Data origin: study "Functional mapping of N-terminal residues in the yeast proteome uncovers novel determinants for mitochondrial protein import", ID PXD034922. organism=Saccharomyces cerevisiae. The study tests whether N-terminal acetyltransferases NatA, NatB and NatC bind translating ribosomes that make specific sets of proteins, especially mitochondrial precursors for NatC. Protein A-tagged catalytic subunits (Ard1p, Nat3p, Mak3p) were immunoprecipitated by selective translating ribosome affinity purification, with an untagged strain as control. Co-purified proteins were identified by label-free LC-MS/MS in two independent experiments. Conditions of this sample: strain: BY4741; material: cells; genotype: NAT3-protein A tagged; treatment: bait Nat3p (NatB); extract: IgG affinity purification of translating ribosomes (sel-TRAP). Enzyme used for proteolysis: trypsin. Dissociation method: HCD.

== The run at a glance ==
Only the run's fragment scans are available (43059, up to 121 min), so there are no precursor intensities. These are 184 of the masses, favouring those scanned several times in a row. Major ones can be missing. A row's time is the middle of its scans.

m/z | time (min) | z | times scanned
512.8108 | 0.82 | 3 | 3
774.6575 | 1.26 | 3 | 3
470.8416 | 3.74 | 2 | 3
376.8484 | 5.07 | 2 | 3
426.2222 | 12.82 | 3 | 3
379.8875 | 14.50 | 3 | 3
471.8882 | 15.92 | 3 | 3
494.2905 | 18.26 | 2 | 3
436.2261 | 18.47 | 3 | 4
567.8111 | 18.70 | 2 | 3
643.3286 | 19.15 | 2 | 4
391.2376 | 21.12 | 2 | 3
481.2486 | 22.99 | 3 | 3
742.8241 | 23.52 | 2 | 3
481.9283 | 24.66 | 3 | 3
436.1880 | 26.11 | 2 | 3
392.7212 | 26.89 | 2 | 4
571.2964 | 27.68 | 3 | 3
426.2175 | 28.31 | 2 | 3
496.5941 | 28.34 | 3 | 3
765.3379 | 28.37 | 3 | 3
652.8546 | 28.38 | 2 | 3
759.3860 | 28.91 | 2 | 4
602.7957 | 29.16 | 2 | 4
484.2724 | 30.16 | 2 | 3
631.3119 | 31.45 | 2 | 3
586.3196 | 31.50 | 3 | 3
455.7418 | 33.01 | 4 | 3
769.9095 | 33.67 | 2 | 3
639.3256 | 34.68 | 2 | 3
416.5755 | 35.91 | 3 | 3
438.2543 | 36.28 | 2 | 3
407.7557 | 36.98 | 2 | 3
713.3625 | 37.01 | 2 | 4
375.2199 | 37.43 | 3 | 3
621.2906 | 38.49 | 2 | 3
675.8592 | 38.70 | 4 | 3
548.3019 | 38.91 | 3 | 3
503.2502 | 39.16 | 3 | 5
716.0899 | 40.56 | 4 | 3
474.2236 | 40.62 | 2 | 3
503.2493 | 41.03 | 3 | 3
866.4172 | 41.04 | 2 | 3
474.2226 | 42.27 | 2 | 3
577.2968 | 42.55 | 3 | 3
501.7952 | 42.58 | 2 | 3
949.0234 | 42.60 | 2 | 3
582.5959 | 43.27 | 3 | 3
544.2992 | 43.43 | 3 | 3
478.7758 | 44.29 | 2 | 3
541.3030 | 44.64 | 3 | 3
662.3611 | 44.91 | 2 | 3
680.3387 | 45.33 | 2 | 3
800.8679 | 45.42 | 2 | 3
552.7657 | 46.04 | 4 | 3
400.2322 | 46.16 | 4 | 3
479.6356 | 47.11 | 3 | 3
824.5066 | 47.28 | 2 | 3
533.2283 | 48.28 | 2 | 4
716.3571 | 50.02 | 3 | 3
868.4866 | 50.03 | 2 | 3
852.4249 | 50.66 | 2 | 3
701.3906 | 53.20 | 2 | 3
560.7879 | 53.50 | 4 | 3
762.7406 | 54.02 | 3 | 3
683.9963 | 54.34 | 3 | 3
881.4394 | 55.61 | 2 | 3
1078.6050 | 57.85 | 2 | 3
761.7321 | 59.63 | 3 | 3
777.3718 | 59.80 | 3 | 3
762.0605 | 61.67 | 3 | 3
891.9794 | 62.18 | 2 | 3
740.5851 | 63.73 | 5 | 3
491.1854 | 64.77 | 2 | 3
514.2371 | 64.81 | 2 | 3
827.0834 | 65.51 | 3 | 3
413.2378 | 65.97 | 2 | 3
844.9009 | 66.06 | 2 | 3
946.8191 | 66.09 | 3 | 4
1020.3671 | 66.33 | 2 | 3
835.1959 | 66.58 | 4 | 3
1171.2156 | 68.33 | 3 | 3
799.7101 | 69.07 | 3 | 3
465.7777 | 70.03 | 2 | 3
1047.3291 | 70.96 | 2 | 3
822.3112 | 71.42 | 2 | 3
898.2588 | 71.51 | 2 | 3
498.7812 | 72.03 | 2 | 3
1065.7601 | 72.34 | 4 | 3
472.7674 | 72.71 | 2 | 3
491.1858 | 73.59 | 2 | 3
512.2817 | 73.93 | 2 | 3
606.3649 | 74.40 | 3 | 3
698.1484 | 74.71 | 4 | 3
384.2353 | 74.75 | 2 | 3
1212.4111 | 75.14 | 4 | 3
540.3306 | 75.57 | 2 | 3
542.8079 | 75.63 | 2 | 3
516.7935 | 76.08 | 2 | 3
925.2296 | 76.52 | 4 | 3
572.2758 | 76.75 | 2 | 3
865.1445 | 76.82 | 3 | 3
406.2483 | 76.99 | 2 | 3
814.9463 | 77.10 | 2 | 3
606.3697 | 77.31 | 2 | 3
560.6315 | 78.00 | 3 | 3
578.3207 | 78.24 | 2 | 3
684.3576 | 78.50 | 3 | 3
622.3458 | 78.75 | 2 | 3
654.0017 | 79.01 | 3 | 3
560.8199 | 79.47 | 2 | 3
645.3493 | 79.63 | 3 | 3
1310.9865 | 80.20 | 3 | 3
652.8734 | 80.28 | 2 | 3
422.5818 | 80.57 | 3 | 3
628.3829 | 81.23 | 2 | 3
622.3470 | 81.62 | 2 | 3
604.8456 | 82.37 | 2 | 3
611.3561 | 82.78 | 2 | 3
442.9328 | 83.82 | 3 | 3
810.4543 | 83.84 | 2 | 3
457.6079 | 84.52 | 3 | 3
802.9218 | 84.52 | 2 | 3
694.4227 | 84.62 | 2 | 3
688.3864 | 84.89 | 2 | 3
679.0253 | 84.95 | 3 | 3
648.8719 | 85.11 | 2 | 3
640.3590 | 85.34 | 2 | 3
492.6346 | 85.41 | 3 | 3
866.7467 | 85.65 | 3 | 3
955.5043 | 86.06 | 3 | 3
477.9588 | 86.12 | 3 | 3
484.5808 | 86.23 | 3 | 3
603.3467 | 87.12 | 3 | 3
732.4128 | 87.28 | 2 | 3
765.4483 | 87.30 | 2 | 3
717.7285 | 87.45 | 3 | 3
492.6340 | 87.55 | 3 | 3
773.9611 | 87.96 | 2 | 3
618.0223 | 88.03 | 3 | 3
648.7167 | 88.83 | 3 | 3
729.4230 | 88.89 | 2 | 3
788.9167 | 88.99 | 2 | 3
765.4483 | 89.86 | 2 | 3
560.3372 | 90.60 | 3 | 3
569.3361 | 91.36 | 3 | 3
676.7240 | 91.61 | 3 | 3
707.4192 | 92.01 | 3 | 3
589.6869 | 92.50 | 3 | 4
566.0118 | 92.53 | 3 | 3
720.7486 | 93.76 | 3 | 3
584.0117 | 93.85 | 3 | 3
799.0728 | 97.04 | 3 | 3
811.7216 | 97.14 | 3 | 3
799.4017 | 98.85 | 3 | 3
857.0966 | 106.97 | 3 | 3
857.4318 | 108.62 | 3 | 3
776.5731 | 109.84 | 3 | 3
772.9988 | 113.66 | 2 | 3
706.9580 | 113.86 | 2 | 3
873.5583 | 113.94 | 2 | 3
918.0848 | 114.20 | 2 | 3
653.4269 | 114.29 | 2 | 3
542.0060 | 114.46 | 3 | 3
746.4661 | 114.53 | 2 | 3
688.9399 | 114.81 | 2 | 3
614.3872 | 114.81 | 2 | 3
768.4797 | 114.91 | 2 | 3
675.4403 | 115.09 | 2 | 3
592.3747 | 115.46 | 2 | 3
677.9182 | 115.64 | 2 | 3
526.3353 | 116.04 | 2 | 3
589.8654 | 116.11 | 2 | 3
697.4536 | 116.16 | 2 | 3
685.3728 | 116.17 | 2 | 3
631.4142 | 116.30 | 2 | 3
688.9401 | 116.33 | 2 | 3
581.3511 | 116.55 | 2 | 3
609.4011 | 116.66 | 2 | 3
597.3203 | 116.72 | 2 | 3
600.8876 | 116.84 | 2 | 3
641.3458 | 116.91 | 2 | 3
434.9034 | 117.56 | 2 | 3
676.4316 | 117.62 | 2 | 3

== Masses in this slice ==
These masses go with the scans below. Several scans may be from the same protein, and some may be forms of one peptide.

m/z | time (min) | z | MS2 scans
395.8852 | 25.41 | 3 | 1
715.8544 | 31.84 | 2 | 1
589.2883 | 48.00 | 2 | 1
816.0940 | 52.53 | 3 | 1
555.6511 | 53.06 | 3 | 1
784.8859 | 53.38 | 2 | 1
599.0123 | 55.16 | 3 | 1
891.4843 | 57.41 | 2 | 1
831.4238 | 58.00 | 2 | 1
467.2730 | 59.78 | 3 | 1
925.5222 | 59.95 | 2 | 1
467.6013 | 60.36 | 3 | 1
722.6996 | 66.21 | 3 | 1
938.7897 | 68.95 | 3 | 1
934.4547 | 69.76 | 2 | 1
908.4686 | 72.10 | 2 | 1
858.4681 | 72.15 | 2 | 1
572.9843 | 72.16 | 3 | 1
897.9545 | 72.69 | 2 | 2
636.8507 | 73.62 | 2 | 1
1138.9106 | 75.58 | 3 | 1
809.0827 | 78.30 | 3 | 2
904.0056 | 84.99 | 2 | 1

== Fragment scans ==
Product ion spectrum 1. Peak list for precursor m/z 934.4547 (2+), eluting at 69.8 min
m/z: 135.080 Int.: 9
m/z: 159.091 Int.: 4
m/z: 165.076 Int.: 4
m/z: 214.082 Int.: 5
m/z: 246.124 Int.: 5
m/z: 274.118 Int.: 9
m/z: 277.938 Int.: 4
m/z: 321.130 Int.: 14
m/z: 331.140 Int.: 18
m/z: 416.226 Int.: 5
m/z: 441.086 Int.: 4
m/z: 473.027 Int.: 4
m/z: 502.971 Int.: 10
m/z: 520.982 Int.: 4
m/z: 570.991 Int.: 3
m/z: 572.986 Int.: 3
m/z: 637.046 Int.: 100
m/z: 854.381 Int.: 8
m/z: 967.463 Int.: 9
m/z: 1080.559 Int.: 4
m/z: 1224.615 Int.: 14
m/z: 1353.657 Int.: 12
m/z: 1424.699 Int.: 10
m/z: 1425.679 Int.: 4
What it could be:
#1 SWGLAEGSLLTNFESEK: high
Source protein: Pre-mRNA-splicing factor PRP46 (PRP46, Q12417)
Fragment matches: 159.091 imm(W); 246.124 a2; 274.118 b2; 331.140 b3; 854.381 y7; 967.463 y8; 1080.559 y9; 1224.615 y11; 1353.657 y12; 1424.699 y13

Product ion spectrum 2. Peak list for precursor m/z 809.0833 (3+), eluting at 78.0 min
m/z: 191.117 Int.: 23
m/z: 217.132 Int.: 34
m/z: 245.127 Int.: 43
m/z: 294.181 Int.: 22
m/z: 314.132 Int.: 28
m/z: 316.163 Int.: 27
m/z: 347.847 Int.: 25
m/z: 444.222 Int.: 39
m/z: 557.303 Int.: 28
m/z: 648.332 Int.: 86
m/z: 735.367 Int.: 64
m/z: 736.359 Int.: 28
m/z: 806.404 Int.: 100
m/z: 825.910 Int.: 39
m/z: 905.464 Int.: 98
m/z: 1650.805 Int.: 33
What it could be:
#1 AFPFAQIPASVYEVHMETLFK: low
Source protein: Ribosome biogenesis protein MAK21 (MAK21, Q12176), if the peptide is right
Fragment matches: 191.117 a2; 294.181 y2; 316.163 b3; 444.222 y7-H2O²⁺; 557.303 internal PFAQI; 825.910 y14²⁺; 905.464 y7; 1650.805 y14

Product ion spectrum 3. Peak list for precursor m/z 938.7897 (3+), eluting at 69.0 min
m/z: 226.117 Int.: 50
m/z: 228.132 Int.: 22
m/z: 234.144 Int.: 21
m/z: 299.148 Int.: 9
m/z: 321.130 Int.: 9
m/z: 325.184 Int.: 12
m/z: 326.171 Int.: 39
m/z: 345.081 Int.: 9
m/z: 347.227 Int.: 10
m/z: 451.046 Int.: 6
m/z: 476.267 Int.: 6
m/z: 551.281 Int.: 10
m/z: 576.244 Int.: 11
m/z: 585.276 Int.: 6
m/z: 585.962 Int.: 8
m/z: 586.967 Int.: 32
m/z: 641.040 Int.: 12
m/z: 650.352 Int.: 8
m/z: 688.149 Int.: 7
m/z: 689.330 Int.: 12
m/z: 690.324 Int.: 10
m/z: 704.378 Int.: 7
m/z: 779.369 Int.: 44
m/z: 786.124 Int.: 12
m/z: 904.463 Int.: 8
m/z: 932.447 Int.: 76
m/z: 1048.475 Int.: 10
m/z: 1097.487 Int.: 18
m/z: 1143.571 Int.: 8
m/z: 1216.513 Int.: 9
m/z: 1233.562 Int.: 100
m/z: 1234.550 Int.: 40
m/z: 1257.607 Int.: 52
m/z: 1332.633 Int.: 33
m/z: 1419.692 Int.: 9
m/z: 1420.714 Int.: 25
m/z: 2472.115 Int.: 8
What it could be:
#1 DKPWYEIPLDPQVGQNDDVEELSK: fairly high
Source protein: Ribosome biogenesis protein MAK21 (MAK21, Q12176)
Fragment matches: 226.117 b2-H2O; 228.132 internal QV; 234.144 y2; 325.184 internal PQV; 326.171 internal PLD; 347.227 y3; 476.267 y4; 551.281 internal PLDPQ; 576.244 internal PWYE; 650.352 internal PLDPQV; 689.330 internal PWYEI; 690.324 b5; 704.378 y6; 779.369 y14²⁺; 932.447 b7; 1048.475 y9; 1216.513 y11-NH3; 1233.562 y11; 1234.550 b21²⁺; 1257.607 b10; 1332.633 y12

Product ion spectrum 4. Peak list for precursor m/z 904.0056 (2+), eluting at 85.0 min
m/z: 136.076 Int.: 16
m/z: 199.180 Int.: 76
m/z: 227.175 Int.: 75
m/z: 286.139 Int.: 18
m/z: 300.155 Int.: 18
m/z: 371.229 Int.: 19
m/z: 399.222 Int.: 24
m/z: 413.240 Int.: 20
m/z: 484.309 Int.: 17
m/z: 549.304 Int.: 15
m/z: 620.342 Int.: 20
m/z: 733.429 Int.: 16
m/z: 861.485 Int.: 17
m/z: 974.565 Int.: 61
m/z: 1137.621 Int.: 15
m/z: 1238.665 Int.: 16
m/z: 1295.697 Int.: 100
What it could be:
#1 ILEGVGTYLQLASMLAK: high
Source protein: Replication factor C subunit 4 (RFC4, P40339)
Fragment matches: 136.076 imm(Y); 199.180 a2; 227.175 b2; 286.139 internal EGV; 300.155 internal LEG; 399.222 internal LEGV; 413.240 b4; 549.304 y5; 620.342 y6; 733.429 y7; 861.485 y8; 974.565 y9; 1137.621 y10; 1238.665 y11; 1295.697 y12

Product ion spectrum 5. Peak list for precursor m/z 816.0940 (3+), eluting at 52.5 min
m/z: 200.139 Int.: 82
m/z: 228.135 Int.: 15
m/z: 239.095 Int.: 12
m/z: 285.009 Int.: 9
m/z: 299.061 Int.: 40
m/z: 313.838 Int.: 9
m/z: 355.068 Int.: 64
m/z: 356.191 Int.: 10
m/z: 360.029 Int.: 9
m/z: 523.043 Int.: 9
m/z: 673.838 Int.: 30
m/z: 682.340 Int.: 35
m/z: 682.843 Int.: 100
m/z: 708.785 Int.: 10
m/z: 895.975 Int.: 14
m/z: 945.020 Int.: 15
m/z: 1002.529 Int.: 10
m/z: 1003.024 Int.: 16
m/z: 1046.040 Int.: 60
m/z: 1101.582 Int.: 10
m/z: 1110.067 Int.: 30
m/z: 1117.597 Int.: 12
What it could be:
#1 NLQSDVSTQSLRPVFSSNTLPR: low
Source protein: Vacuolar cation-chloride cotransporter 1 (VHC1, P38329), if the peptide is right
Fragment matches: 200.139 a2; 228.135 b2; 356.191 b3; 945.020 y17²⁺; 1002.529 y18²⁺; 1003.024 y18²⁺ iso1; 1046.040 y19²⁺; 1110.067 y20²⁺; 1117.597 y10

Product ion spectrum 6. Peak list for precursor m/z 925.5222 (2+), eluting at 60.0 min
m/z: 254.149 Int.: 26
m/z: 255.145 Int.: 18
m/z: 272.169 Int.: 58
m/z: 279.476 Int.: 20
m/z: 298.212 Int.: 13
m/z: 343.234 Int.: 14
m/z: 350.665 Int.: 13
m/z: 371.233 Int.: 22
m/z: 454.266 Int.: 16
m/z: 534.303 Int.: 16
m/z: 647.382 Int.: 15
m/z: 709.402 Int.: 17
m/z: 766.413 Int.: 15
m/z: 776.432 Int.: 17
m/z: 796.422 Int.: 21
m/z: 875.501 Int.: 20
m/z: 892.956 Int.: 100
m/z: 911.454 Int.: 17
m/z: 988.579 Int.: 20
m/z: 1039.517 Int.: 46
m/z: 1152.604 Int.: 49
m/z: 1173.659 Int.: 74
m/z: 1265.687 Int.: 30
What it could be:
#1 ISAVTLLIQDSPLHNTK: fairly high
Source protein: Ribosome biogenesis protein MAK21 (MAK21, Q12176)
Fragment matches: 254.149 b3-H2O; 343.234 a4; 371.233 b4; 454.266 b5-H2O; 709.402 y6; 796.422 y7; 911.454 y8; 1039.517 y9; 1152.604 y10; 1265.687 y11

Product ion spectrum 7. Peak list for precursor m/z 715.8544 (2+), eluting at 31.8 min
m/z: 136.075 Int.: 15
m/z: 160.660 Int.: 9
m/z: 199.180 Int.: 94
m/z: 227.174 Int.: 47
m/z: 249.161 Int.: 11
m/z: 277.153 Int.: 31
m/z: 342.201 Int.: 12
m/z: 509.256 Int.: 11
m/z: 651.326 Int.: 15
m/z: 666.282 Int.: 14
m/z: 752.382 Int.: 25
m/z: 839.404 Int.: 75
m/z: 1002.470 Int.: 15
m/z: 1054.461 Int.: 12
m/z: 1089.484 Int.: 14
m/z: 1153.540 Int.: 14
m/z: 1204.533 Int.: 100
What it could be:
#1 LLDSYSTAATSSSK: high
Source protein: Pre-mRNA polyadenylation factor FIP1 (FIP1, P45976)
Fragment matches: 136.075 imm(Y); 199.180 a2; 227.174 b2; 342.201 b3; 509.256 y5; 651.326 y7; 752.382 y8; 839.404 y9; 1002.470 y10; 1089.484 y11; 1204.533 y12

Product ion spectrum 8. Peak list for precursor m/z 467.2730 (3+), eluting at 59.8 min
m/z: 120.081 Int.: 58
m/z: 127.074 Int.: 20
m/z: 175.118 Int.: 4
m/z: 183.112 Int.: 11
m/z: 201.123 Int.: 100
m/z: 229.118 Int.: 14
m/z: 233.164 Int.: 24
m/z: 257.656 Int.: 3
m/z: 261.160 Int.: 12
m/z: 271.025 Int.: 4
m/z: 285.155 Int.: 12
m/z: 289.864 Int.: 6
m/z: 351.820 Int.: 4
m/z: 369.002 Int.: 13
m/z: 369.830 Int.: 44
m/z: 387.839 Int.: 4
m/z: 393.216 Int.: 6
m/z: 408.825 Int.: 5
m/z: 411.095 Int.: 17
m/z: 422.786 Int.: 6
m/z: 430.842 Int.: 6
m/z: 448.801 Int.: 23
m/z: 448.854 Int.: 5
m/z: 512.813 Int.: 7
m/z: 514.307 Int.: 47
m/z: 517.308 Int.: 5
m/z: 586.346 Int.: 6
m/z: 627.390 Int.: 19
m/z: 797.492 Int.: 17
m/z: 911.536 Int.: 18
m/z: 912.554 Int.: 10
What it could be:
#1 DLFLNGLLPNRK: high
Source protein: Ribosome biogenesis protein MAK21 (MAK21, Q12176)
Fragment matches: 120.081 imm(F); 201.123 a2; 229.118 b2; 233.164 internal LF-CO; 257.656 y4²⁺; 261.160 internal LF; 285.155 internal LNG; 512.813 y9²⁺; 514.307 y4; 586.346 y10²⁺; 627.390 y5; 797.492 y7; 911.536 y8

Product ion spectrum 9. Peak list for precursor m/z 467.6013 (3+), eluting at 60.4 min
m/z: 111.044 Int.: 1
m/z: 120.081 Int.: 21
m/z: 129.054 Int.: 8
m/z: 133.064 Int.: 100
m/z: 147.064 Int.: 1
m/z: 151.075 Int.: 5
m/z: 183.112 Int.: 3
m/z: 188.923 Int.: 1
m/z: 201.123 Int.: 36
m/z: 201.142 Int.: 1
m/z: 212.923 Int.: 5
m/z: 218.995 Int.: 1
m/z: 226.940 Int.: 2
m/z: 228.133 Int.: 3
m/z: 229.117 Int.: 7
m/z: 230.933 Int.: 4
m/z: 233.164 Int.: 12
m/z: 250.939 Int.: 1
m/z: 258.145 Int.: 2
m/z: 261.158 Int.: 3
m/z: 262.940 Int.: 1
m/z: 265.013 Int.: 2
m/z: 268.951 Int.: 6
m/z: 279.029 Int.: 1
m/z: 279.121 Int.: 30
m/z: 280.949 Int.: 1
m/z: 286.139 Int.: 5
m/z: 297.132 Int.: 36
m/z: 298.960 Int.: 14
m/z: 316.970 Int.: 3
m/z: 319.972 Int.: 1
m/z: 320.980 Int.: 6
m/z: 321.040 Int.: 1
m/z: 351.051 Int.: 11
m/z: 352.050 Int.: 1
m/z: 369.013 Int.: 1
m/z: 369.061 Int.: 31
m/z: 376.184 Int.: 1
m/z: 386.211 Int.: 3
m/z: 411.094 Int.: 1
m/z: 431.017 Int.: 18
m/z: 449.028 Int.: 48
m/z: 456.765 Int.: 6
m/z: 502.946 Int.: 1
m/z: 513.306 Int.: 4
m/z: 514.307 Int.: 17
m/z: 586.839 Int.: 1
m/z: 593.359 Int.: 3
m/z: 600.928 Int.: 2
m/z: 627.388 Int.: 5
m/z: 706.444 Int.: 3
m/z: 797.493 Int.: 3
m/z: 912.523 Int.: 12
Against scan 8, the neutral mass is about 0.98 Da heavier. Recurring here: scan 8's b2, y4, y5 and y7. Shifted by that mass, divided by the ion's charge: that scan's y8 to 912.523, y9²⁺ to 513.306, y10²⁺ to 586.839.
What it could be:
#1 DLFLN[Deamidated]GLLPNRK: fairly high
Source protein: Ribosome biogenesis protein MAK21 (MAK21, Q12176)
Fragment matches: 120.081 imm(F); 201.123 a2; 229.117 b2; 286.139 internal LN[Deamidated]G; 376.184 b3; 456.765 y8²⁺; 513.306 y9²⁺; 514.307 y4; 586.839 y10²⁺; 627.388 y5; 797.493 y7; 912.523 y8

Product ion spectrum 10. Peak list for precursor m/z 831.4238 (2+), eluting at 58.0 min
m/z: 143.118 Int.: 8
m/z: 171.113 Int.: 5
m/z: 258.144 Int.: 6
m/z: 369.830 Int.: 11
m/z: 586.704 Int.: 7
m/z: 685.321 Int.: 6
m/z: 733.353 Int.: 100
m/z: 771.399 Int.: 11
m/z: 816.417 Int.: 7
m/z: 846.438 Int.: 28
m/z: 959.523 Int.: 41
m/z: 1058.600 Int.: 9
What it could be:
#1 GLSSDGSVIIPVDMSGK: fairly high
Source protein: Cleavage factor two protein 2 (CFT2, Q12102)
Fragment matches: 143.118 a2; 171.113 b2; 258.144 b3; 685.321 b8-H2O; 733.353 y7; 816.417 b9; 846.438 y8; 959.523 y9; 1058.600 y10

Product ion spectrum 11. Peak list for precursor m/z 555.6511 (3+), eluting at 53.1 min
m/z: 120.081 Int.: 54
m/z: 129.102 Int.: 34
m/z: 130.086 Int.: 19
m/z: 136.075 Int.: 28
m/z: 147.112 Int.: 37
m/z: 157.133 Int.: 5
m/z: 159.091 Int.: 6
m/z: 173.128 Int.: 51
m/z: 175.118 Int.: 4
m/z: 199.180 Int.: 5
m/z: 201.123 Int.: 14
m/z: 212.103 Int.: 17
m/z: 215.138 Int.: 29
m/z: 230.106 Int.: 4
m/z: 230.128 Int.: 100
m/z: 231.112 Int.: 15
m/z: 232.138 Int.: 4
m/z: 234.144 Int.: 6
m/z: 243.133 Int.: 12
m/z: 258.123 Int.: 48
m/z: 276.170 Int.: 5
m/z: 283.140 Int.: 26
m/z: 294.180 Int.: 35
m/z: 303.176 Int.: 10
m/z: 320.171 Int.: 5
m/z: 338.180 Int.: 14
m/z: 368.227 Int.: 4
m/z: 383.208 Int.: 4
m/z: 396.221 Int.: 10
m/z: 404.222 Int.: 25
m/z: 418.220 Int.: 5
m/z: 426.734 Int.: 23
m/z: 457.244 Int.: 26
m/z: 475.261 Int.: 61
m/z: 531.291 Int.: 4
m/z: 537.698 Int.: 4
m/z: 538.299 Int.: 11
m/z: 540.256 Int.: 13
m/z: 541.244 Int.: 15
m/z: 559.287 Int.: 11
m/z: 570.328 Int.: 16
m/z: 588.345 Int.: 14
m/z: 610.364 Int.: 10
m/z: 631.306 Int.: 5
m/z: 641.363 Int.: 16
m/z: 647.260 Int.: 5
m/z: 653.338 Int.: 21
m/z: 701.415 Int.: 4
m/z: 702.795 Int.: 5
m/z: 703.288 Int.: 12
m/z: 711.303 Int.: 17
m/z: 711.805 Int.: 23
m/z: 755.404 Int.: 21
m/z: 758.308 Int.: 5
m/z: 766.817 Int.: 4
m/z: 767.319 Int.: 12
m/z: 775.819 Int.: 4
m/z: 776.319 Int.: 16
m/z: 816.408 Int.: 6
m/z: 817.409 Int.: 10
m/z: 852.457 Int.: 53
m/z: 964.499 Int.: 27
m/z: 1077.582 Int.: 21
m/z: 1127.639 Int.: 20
What it could be:
#1 TVSIHPTLDLIATAGR: high
Source protein: Pre-mRNA-splicing factor PRP46 (PRP46, Q12417)
Fragment matches: 173.128 a2; 175.118 y1; 201.123 b2; 232.138 y2; 303.176 y3; 320.171 internal SIH-H2O; 338.180 internal SIH; 404.222 y4; 457.244 y5-H2O; 475.261 y5; 538.299 b5; 570.328 y6-H2O; 588.345 y6; 964.499 b9; 1077.582 b10; 1127.639 y11

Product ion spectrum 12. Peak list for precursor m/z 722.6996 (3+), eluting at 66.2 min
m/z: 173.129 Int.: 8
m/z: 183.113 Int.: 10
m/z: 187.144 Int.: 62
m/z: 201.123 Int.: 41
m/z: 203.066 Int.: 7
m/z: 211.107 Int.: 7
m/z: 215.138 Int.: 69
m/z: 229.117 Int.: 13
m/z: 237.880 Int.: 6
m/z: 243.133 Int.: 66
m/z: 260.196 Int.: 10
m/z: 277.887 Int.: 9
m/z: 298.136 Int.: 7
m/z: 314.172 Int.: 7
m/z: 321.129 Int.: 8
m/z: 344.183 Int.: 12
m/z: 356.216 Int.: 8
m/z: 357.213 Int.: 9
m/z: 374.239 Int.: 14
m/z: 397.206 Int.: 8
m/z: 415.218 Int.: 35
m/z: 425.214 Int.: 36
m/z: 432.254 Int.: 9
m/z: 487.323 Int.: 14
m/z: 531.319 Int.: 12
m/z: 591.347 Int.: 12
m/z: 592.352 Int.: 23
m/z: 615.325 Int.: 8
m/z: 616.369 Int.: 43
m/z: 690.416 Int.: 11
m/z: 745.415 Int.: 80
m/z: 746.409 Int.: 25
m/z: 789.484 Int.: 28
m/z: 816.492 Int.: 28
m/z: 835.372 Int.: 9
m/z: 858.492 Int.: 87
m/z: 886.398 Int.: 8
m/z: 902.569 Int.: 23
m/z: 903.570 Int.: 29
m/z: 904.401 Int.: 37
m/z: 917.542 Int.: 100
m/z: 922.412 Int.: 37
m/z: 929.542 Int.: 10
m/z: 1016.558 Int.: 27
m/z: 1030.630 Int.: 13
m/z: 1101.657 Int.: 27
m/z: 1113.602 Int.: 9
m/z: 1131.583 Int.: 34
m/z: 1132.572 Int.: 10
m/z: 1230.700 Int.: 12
What it could be:
#1 EVFKESDSIDSALEELNLK: high
Source protein: Transcriptional regulatory protein LGE1 (LGE1, Q02796)
Fragment matches: 201.123 a2; 211.107 b2-H2O; 229.117 b2; 260.196 y2; 314.172 internal ALE; 357.213 y3-NH3; 374.239 y3; 487.323 y4; 616.369 y5; 745.415 y6; 835.372 b7; 858.492 y7; 904.401 b8-H2O; 922.412 b8; 929.542 y8; 1016.558 y9; 1131.583 y10
Likely co-fragmented peptide: TLEAITATLVGTVR (2+), giving 215.138 b2; 344.183 b3; 415.218 b4; 432.254 y4; 816.492 y8; 917.542 y9; 1030.630 y10; 1101.657 y11; 1230.700 y12

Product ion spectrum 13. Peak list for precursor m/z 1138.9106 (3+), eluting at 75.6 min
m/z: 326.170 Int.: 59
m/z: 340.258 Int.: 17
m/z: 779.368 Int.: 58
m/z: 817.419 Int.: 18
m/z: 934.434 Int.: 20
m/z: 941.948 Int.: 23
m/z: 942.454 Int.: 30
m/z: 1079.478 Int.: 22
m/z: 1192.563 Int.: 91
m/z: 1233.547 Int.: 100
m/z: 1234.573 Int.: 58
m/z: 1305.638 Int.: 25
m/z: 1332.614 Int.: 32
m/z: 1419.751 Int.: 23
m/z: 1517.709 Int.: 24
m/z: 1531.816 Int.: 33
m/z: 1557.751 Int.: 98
What it could be:
#1 LIIPYDKPWYEIPLDPQVGQNDDVEELSK via the M+1 peak: low
Source protein: Ribosome biogenesis protein MAK21 (MAK21, Q12176), if the peptide is right
Fragment matches: 326.170 internal PLD; 340.258 b3; 779.368 y14²⁺; 934.434 y8; 941.948 y17²⁺; 942.454 y17²⁺ iso1; 1233.547 y11; 1332.614 y12; 1531.816 b12; 1557.751 y14

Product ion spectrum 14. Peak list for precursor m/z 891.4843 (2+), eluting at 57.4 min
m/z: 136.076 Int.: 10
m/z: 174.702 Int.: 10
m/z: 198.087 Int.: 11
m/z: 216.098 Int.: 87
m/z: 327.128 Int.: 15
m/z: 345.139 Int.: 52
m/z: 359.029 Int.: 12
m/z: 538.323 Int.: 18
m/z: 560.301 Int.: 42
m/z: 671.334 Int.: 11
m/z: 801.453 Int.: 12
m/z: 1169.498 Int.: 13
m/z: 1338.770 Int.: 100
What it could be:
#1 NTEVPVDIIIQPSAASK: fairly high
Source protein: Cleavage factor two protein 2 (CFT2, Q12102)
Fragment matches: 198.087 b2-H2O; 216.098 b2; 327.128 b3-H2O; 345.139 b3; 538.323 internal PVDII; 560.301 y6; 671.334 y7-NH3; 801.453 y8; 1338.770 y13

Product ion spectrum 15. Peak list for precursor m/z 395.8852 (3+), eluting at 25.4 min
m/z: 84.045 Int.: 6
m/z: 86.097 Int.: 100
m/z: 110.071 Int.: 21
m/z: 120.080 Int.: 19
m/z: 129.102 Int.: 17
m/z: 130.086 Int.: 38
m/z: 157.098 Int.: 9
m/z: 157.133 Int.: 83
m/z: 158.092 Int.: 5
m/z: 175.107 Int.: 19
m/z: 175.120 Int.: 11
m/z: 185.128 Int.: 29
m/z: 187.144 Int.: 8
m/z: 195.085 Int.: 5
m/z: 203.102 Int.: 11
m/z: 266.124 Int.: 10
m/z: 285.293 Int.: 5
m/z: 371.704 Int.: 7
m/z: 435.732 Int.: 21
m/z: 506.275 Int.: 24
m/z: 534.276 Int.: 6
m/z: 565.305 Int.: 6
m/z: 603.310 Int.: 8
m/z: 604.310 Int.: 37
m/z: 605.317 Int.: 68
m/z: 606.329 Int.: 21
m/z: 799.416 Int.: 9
What it could be:
#1 TTLAGHVMTVR: high
Source protein: Pre-mRNA-splicing factor PRP46 (PRP46, Q12417)
Fragment matches: 86.097 imm(L/I); 110.071 imm(H); 158.092 y1-NH3; 175.107 a2; 175.120 y1; 203.102 b2; 266.124 internal AGH; 371.704 y6²⁺; 435.732 y8²⁺; 506.275 y4; 799.416 y7

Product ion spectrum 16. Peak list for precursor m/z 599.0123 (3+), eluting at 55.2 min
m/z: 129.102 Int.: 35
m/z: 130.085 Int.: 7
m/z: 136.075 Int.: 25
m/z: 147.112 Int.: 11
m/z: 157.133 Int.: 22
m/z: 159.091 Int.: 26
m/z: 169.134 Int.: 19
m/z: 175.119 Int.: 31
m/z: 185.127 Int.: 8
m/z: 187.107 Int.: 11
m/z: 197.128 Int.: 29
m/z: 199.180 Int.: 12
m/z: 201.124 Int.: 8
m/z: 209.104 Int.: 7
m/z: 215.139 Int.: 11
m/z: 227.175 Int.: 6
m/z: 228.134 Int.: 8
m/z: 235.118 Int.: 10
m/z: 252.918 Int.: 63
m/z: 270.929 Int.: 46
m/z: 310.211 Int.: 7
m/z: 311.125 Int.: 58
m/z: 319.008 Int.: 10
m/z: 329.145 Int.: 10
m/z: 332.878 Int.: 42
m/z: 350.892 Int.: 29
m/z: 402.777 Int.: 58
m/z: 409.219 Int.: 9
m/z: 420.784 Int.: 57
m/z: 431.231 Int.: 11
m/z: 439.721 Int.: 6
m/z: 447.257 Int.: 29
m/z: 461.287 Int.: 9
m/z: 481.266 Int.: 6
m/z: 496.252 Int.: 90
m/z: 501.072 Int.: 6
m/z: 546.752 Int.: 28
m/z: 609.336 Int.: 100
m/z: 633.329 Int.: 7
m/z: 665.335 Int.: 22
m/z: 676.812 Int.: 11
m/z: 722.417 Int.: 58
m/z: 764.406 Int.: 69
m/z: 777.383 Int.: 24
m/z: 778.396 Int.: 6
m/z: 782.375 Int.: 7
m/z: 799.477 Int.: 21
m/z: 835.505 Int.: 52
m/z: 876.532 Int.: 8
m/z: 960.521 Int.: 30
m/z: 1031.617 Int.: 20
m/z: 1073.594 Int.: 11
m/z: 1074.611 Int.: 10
What it could be:
#1 INAHTQVPVLILSYAR: high
Source protein: Cleavage factor two protein 2 (CFT2, Q12102)
Fragment matches: 136.075 imm(Y); 169.134 internal VP-CO; 175.119 y1; 197.128 internal VP; 199.180 internal LI-CO; 201.124 internal LS; 209.104 internal AH; 227.175 internal LI; 228.134 b2; 310.211 internal PVL; 409.219 y3; 431.231 b8²⁺; 496.252 y4; 609.336 y5; 665.335 b6; 722.417 y6; 764.406 b7; 835.505 y7; 960.521 b9; 1031.617 y9; 1073.594 b10

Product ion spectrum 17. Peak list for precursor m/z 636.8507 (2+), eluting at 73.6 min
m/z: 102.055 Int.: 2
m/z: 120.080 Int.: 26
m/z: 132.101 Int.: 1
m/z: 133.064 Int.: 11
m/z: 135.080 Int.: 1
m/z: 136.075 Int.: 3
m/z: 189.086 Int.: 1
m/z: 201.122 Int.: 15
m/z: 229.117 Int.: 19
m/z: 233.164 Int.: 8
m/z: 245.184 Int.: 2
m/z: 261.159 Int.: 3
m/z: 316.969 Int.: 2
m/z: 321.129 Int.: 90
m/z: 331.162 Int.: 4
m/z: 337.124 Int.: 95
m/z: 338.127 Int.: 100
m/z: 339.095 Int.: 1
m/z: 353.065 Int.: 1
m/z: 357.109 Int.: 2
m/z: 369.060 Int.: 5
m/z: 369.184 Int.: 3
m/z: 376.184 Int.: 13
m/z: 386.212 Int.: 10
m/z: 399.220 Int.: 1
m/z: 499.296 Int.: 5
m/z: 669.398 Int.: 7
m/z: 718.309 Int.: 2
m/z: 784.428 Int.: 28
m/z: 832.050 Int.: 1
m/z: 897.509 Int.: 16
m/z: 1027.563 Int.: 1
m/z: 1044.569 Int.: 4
Relative to scan 9, this peptide measures about 128.10 Da lighter. Recurring here: that scan's b2 and b3. Shifted by that mass: that scan's y4 to 386.212 (y3 here), y5 to 499.296 (y4 here), y7 to 669.398 (y6 here), y8 to 784.428 (y7 here).
What it could be:
#1 DLFLN[Deamidated]GLLPNR: high
Source protein: Ribosome biogenesis protein MAK21 (MAK21, Q12176)
Fragment matches: 120.080 imm(F); 201.122 a2; 229.117 b2; 369.184 y3-NH3; 376.184 b3; 386.212 y3; 399.220 internal LN[Deamidated]GL; 499.296 y4; 669.398 y6; 784.428 y7; 897.509 y8; 1044.569 y9

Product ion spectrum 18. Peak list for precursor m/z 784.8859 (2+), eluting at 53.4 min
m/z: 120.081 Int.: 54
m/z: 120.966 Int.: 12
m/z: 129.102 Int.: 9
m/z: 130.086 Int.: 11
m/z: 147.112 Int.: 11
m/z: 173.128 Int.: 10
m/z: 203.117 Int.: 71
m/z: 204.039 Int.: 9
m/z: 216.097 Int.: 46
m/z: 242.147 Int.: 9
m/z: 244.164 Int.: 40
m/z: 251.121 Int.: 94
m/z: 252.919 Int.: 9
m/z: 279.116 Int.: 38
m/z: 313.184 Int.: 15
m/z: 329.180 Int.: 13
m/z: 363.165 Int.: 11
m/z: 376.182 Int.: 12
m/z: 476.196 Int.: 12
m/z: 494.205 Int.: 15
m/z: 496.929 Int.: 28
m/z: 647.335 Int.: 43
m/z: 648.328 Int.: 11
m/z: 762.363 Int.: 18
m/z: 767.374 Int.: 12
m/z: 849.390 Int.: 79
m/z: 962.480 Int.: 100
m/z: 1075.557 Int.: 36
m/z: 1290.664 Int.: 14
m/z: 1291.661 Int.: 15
What it could be:
#1 FMSQILSDGTLNDK: high
Source protein: Ribosome biogenesis protein MAK21 (MAK21, Q12176)
Fragment matches: 120.081 imm(F); 129.102 y1-H2O; 130.086 y1-NH3; 147.112 y1; 216.097 internal SQ; 242.147 internal QI; 251.121 a2; 279.116 b2; 329.180 internal SQI; 376.182 y3; 476.196 b4-H2O; 494.205 b4; 647.335 y6; 762.363 y7; 849.390 y8; 962.480 y9; 1075.557 y10; 1290.664 y12; 1291.661 y12 iso1

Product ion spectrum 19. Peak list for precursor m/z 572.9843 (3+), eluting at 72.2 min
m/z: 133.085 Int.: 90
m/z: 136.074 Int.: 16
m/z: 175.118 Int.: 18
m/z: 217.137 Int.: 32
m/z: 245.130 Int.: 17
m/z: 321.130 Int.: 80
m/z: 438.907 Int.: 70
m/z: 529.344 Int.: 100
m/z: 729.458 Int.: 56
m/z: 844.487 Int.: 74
What it could be:
#1 MLLASNLEDSIQILR via the M+1 peak: fairly high
Source protein: Replication factor C subunit 4 (RFC4, P40339)
Fragment matches: 175.118 y1; 217.137 a2; 245.130 b2; 529.344 y4; 729.458 y6; 844.487 y7

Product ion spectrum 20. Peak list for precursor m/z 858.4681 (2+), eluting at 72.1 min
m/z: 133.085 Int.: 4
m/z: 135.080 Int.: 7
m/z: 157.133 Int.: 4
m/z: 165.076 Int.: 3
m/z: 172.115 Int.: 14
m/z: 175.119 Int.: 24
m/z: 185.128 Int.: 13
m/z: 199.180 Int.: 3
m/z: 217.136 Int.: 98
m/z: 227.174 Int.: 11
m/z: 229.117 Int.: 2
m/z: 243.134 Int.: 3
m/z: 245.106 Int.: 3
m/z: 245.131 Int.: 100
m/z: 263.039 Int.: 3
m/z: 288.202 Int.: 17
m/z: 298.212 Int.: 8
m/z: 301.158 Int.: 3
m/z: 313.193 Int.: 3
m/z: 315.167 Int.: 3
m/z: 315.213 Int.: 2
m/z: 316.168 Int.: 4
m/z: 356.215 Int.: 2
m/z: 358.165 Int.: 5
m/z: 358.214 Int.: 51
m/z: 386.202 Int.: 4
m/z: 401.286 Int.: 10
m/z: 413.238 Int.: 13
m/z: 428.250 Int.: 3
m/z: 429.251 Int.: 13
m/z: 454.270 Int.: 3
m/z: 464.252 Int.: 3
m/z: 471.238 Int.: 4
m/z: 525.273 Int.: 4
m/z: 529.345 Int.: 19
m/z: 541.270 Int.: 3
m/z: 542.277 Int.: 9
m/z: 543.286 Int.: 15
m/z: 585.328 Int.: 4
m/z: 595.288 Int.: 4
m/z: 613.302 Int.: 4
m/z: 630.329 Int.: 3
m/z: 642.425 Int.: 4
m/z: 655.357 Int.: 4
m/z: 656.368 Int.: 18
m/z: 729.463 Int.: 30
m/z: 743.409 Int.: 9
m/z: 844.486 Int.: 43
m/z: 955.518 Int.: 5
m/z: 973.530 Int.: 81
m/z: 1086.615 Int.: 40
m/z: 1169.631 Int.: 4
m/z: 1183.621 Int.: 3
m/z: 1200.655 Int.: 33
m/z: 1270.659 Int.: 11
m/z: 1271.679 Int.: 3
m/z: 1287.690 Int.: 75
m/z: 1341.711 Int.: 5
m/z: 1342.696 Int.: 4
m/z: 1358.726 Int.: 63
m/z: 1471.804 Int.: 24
What it could be:
#1 MLLASNLEDSIQILR: high
Source protein: Replication factor C subunit 4 (RFC4, P40339)
Fragment matches: 157.133 internal LA-CO; 175.119 y1; 185.128 internal LA; 199.180 internal LL-CO; 217.136 a2; 227.174 internal LL; 243.134 internal LE; 245.131 b2; 288.202 y2; 298.212 internal LLA; 315.167 internal SNL; 358.214 b3; 386.202 internal LASN; 401.286 y3; 429.251 b4; 529.345 y4; 613.302 b6-NH3; 630.329 b6; 642.425 y5; 729.463 y6; 743.409 b7; 844.486 y7; 955.518 y8-H2O; 973.530 y8; 1086.615 y9; 1183.621 y10-NH3; 1200.655 y10; 1270.659 y11-NH3; 1287.690 y11; 1341.711 y12-NH3; 1358.726 y12; 1471.804 y13

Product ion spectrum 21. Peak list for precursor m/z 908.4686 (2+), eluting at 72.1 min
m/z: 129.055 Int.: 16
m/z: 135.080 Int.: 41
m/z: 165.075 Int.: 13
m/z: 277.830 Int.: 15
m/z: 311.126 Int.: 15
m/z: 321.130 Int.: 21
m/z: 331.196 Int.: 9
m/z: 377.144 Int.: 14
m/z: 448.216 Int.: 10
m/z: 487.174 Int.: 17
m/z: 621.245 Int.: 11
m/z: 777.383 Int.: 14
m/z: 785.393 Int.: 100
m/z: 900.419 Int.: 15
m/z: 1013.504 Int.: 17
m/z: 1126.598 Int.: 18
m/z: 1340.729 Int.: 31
What it could be:
#1 FDNVTLLIDPGWNPSK: fairly high
Source protein: Cleavage factor two protein 2 (CFT2, Q12102)
Fragment matches: 331.196 y3; 377.144 b3; 785.393 y7; 900.419 y8; 1013.504 y9; 1126.598 y10; 1340.729 y12

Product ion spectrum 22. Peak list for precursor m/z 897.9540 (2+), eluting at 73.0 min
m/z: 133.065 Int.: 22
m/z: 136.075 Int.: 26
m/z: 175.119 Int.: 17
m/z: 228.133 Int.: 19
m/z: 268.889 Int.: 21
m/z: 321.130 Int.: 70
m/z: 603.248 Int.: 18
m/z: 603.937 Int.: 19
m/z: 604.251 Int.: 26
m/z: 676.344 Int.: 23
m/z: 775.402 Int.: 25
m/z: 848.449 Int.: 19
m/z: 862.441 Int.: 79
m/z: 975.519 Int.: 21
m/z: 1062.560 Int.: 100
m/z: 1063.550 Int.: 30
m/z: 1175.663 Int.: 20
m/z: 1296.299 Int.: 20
What it could be:
#1 GGIYNDLSLSVGEALMR: high
Source protein: 5'-AMP-activated protein kinase subunit gamma (SNF4, P12904)
Fragment matches: 136.075 imm(Y); 175.119 y1; 228.133 b3; 603.248 b6-NH3; 676.344 y6; 775.402 y7; 862.441 y8; 975.519 y9; 1062.560 y10

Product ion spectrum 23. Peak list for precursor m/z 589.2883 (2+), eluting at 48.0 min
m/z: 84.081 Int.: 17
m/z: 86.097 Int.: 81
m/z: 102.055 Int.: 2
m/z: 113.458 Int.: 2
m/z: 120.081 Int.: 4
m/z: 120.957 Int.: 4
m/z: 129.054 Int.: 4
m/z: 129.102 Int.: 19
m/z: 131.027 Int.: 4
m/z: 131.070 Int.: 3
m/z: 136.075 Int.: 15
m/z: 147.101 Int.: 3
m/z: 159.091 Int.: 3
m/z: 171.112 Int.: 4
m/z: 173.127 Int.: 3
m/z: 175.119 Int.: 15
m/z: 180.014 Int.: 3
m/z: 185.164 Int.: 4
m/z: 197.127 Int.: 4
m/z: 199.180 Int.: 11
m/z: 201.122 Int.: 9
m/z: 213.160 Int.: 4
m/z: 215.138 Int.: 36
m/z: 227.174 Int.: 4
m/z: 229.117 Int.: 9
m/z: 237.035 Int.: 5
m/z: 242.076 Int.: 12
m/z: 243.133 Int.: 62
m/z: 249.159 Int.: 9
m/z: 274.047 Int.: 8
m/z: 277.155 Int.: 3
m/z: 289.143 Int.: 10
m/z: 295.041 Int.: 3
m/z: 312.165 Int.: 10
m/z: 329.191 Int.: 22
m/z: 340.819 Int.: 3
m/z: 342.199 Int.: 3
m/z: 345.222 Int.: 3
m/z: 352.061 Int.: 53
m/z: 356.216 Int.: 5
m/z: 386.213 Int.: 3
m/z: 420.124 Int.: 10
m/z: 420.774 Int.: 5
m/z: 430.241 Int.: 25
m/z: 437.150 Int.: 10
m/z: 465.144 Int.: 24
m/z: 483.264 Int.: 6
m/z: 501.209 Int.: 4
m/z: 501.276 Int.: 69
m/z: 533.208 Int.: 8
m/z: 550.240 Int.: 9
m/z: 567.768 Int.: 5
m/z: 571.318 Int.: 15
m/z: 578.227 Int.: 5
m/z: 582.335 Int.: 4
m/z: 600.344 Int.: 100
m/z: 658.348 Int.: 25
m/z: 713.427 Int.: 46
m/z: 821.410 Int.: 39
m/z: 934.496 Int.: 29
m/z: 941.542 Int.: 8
What it could be: no peptide assigned

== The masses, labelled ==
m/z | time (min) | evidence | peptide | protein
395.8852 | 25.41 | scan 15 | TTLAGHVMTVR | PRP46
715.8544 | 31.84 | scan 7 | LLDSYSTAATSSSK | FIP1
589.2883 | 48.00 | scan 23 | unlabelled | -
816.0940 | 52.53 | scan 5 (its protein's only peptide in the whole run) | NLQSDVSTQSLRPVFSSNTLPR (uncertain) | VHC1, if the peptide is right (rests on one peptide)
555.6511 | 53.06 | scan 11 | TVSIHPTLDLIATAGR | PRP46
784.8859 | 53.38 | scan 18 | FMSQILSDGTLNDK | MAK21
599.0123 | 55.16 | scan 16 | INAHTQVPVLILSYAR | CFT2
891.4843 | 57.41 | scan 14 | NTEVPVDIIIQPSAASK | CFT2
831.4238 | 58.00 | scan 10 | GLSSDGSVIIPVDMSGK | CFT2
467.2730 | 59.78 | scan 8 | DLFLNGLLPNRK | MAK21
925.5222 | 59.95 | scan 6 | ISAVTLLIQDSPLHNTK | MAK21
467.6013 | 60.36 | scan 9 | DLFLN[Deamidated]GLLPNRK | MAK21
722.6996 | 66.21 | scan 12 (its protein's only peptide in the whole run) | EVFKESDSIDSALEELNLK | LGE1 (rests on one peptide)
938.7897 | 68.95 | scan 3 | DKPWYEIPLDPQVGQNDDVEELSK | MAK21
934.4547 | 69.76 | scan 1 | SWGLAEGSLLTNFESEK | PRP46
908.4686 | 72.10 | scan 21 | FDNVTLLIDPGWNPSK | CFT2
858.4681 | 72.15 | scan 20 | MLLASNLEDSIQILR | RFC4
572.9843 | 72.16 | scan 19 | MLLASNLEDSIQILR via the M+1 peak | RFC4
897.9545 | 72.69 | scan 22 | GGIYNDLSLSVGEALMR | SNF4
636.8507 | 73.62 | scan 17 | DLFLN[Deamidated]GLLPNR | MAK21
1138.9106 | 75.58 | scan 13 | LIIPYDKPWYEIPLDPQVGQNDDVEELSK via the M+1 peak (uncertain) | MAK21, if the peptide is right
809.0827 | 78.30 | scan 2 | AFPFAQIPASVYEVHMETLFK (uncertain) | MAK21, if the peptide is right
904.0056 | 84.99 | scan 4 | ILEGVGTYLQLASMLAK | RFC4

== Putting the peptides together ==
- Scans 1, 11 and 15: 3 peptides of Pre-mRNA-splicing factor PRP46 (PRP46, Q12417). These scans cover residues 176-186, 229-244 and 333-349 of its 451 residues.
- Scans 3, 6, 8, 9, 17 and 18: 5 peptides of Ribosome biogenesis protein MAK21 (MAK21, Q12176). These scans cover residues 216-239, 273-303 and 329-340 of its 1025 residues. Scans 2 and 13 may belong here too.
- Scans 4, 19 and 20: 2 peptides of Replication factor C subunit 4 (RFC4, P40339). These scans cover residues 239-253 and 299-315 of its 323 residues.
- Scans 10, 14, 16 and 21: 4 peptides of Cleavage factor two protein 2 (CFT2, Q12102). These scans cover residues 22-37, 237-253, 271-286 and 517-533 of its 859 residues.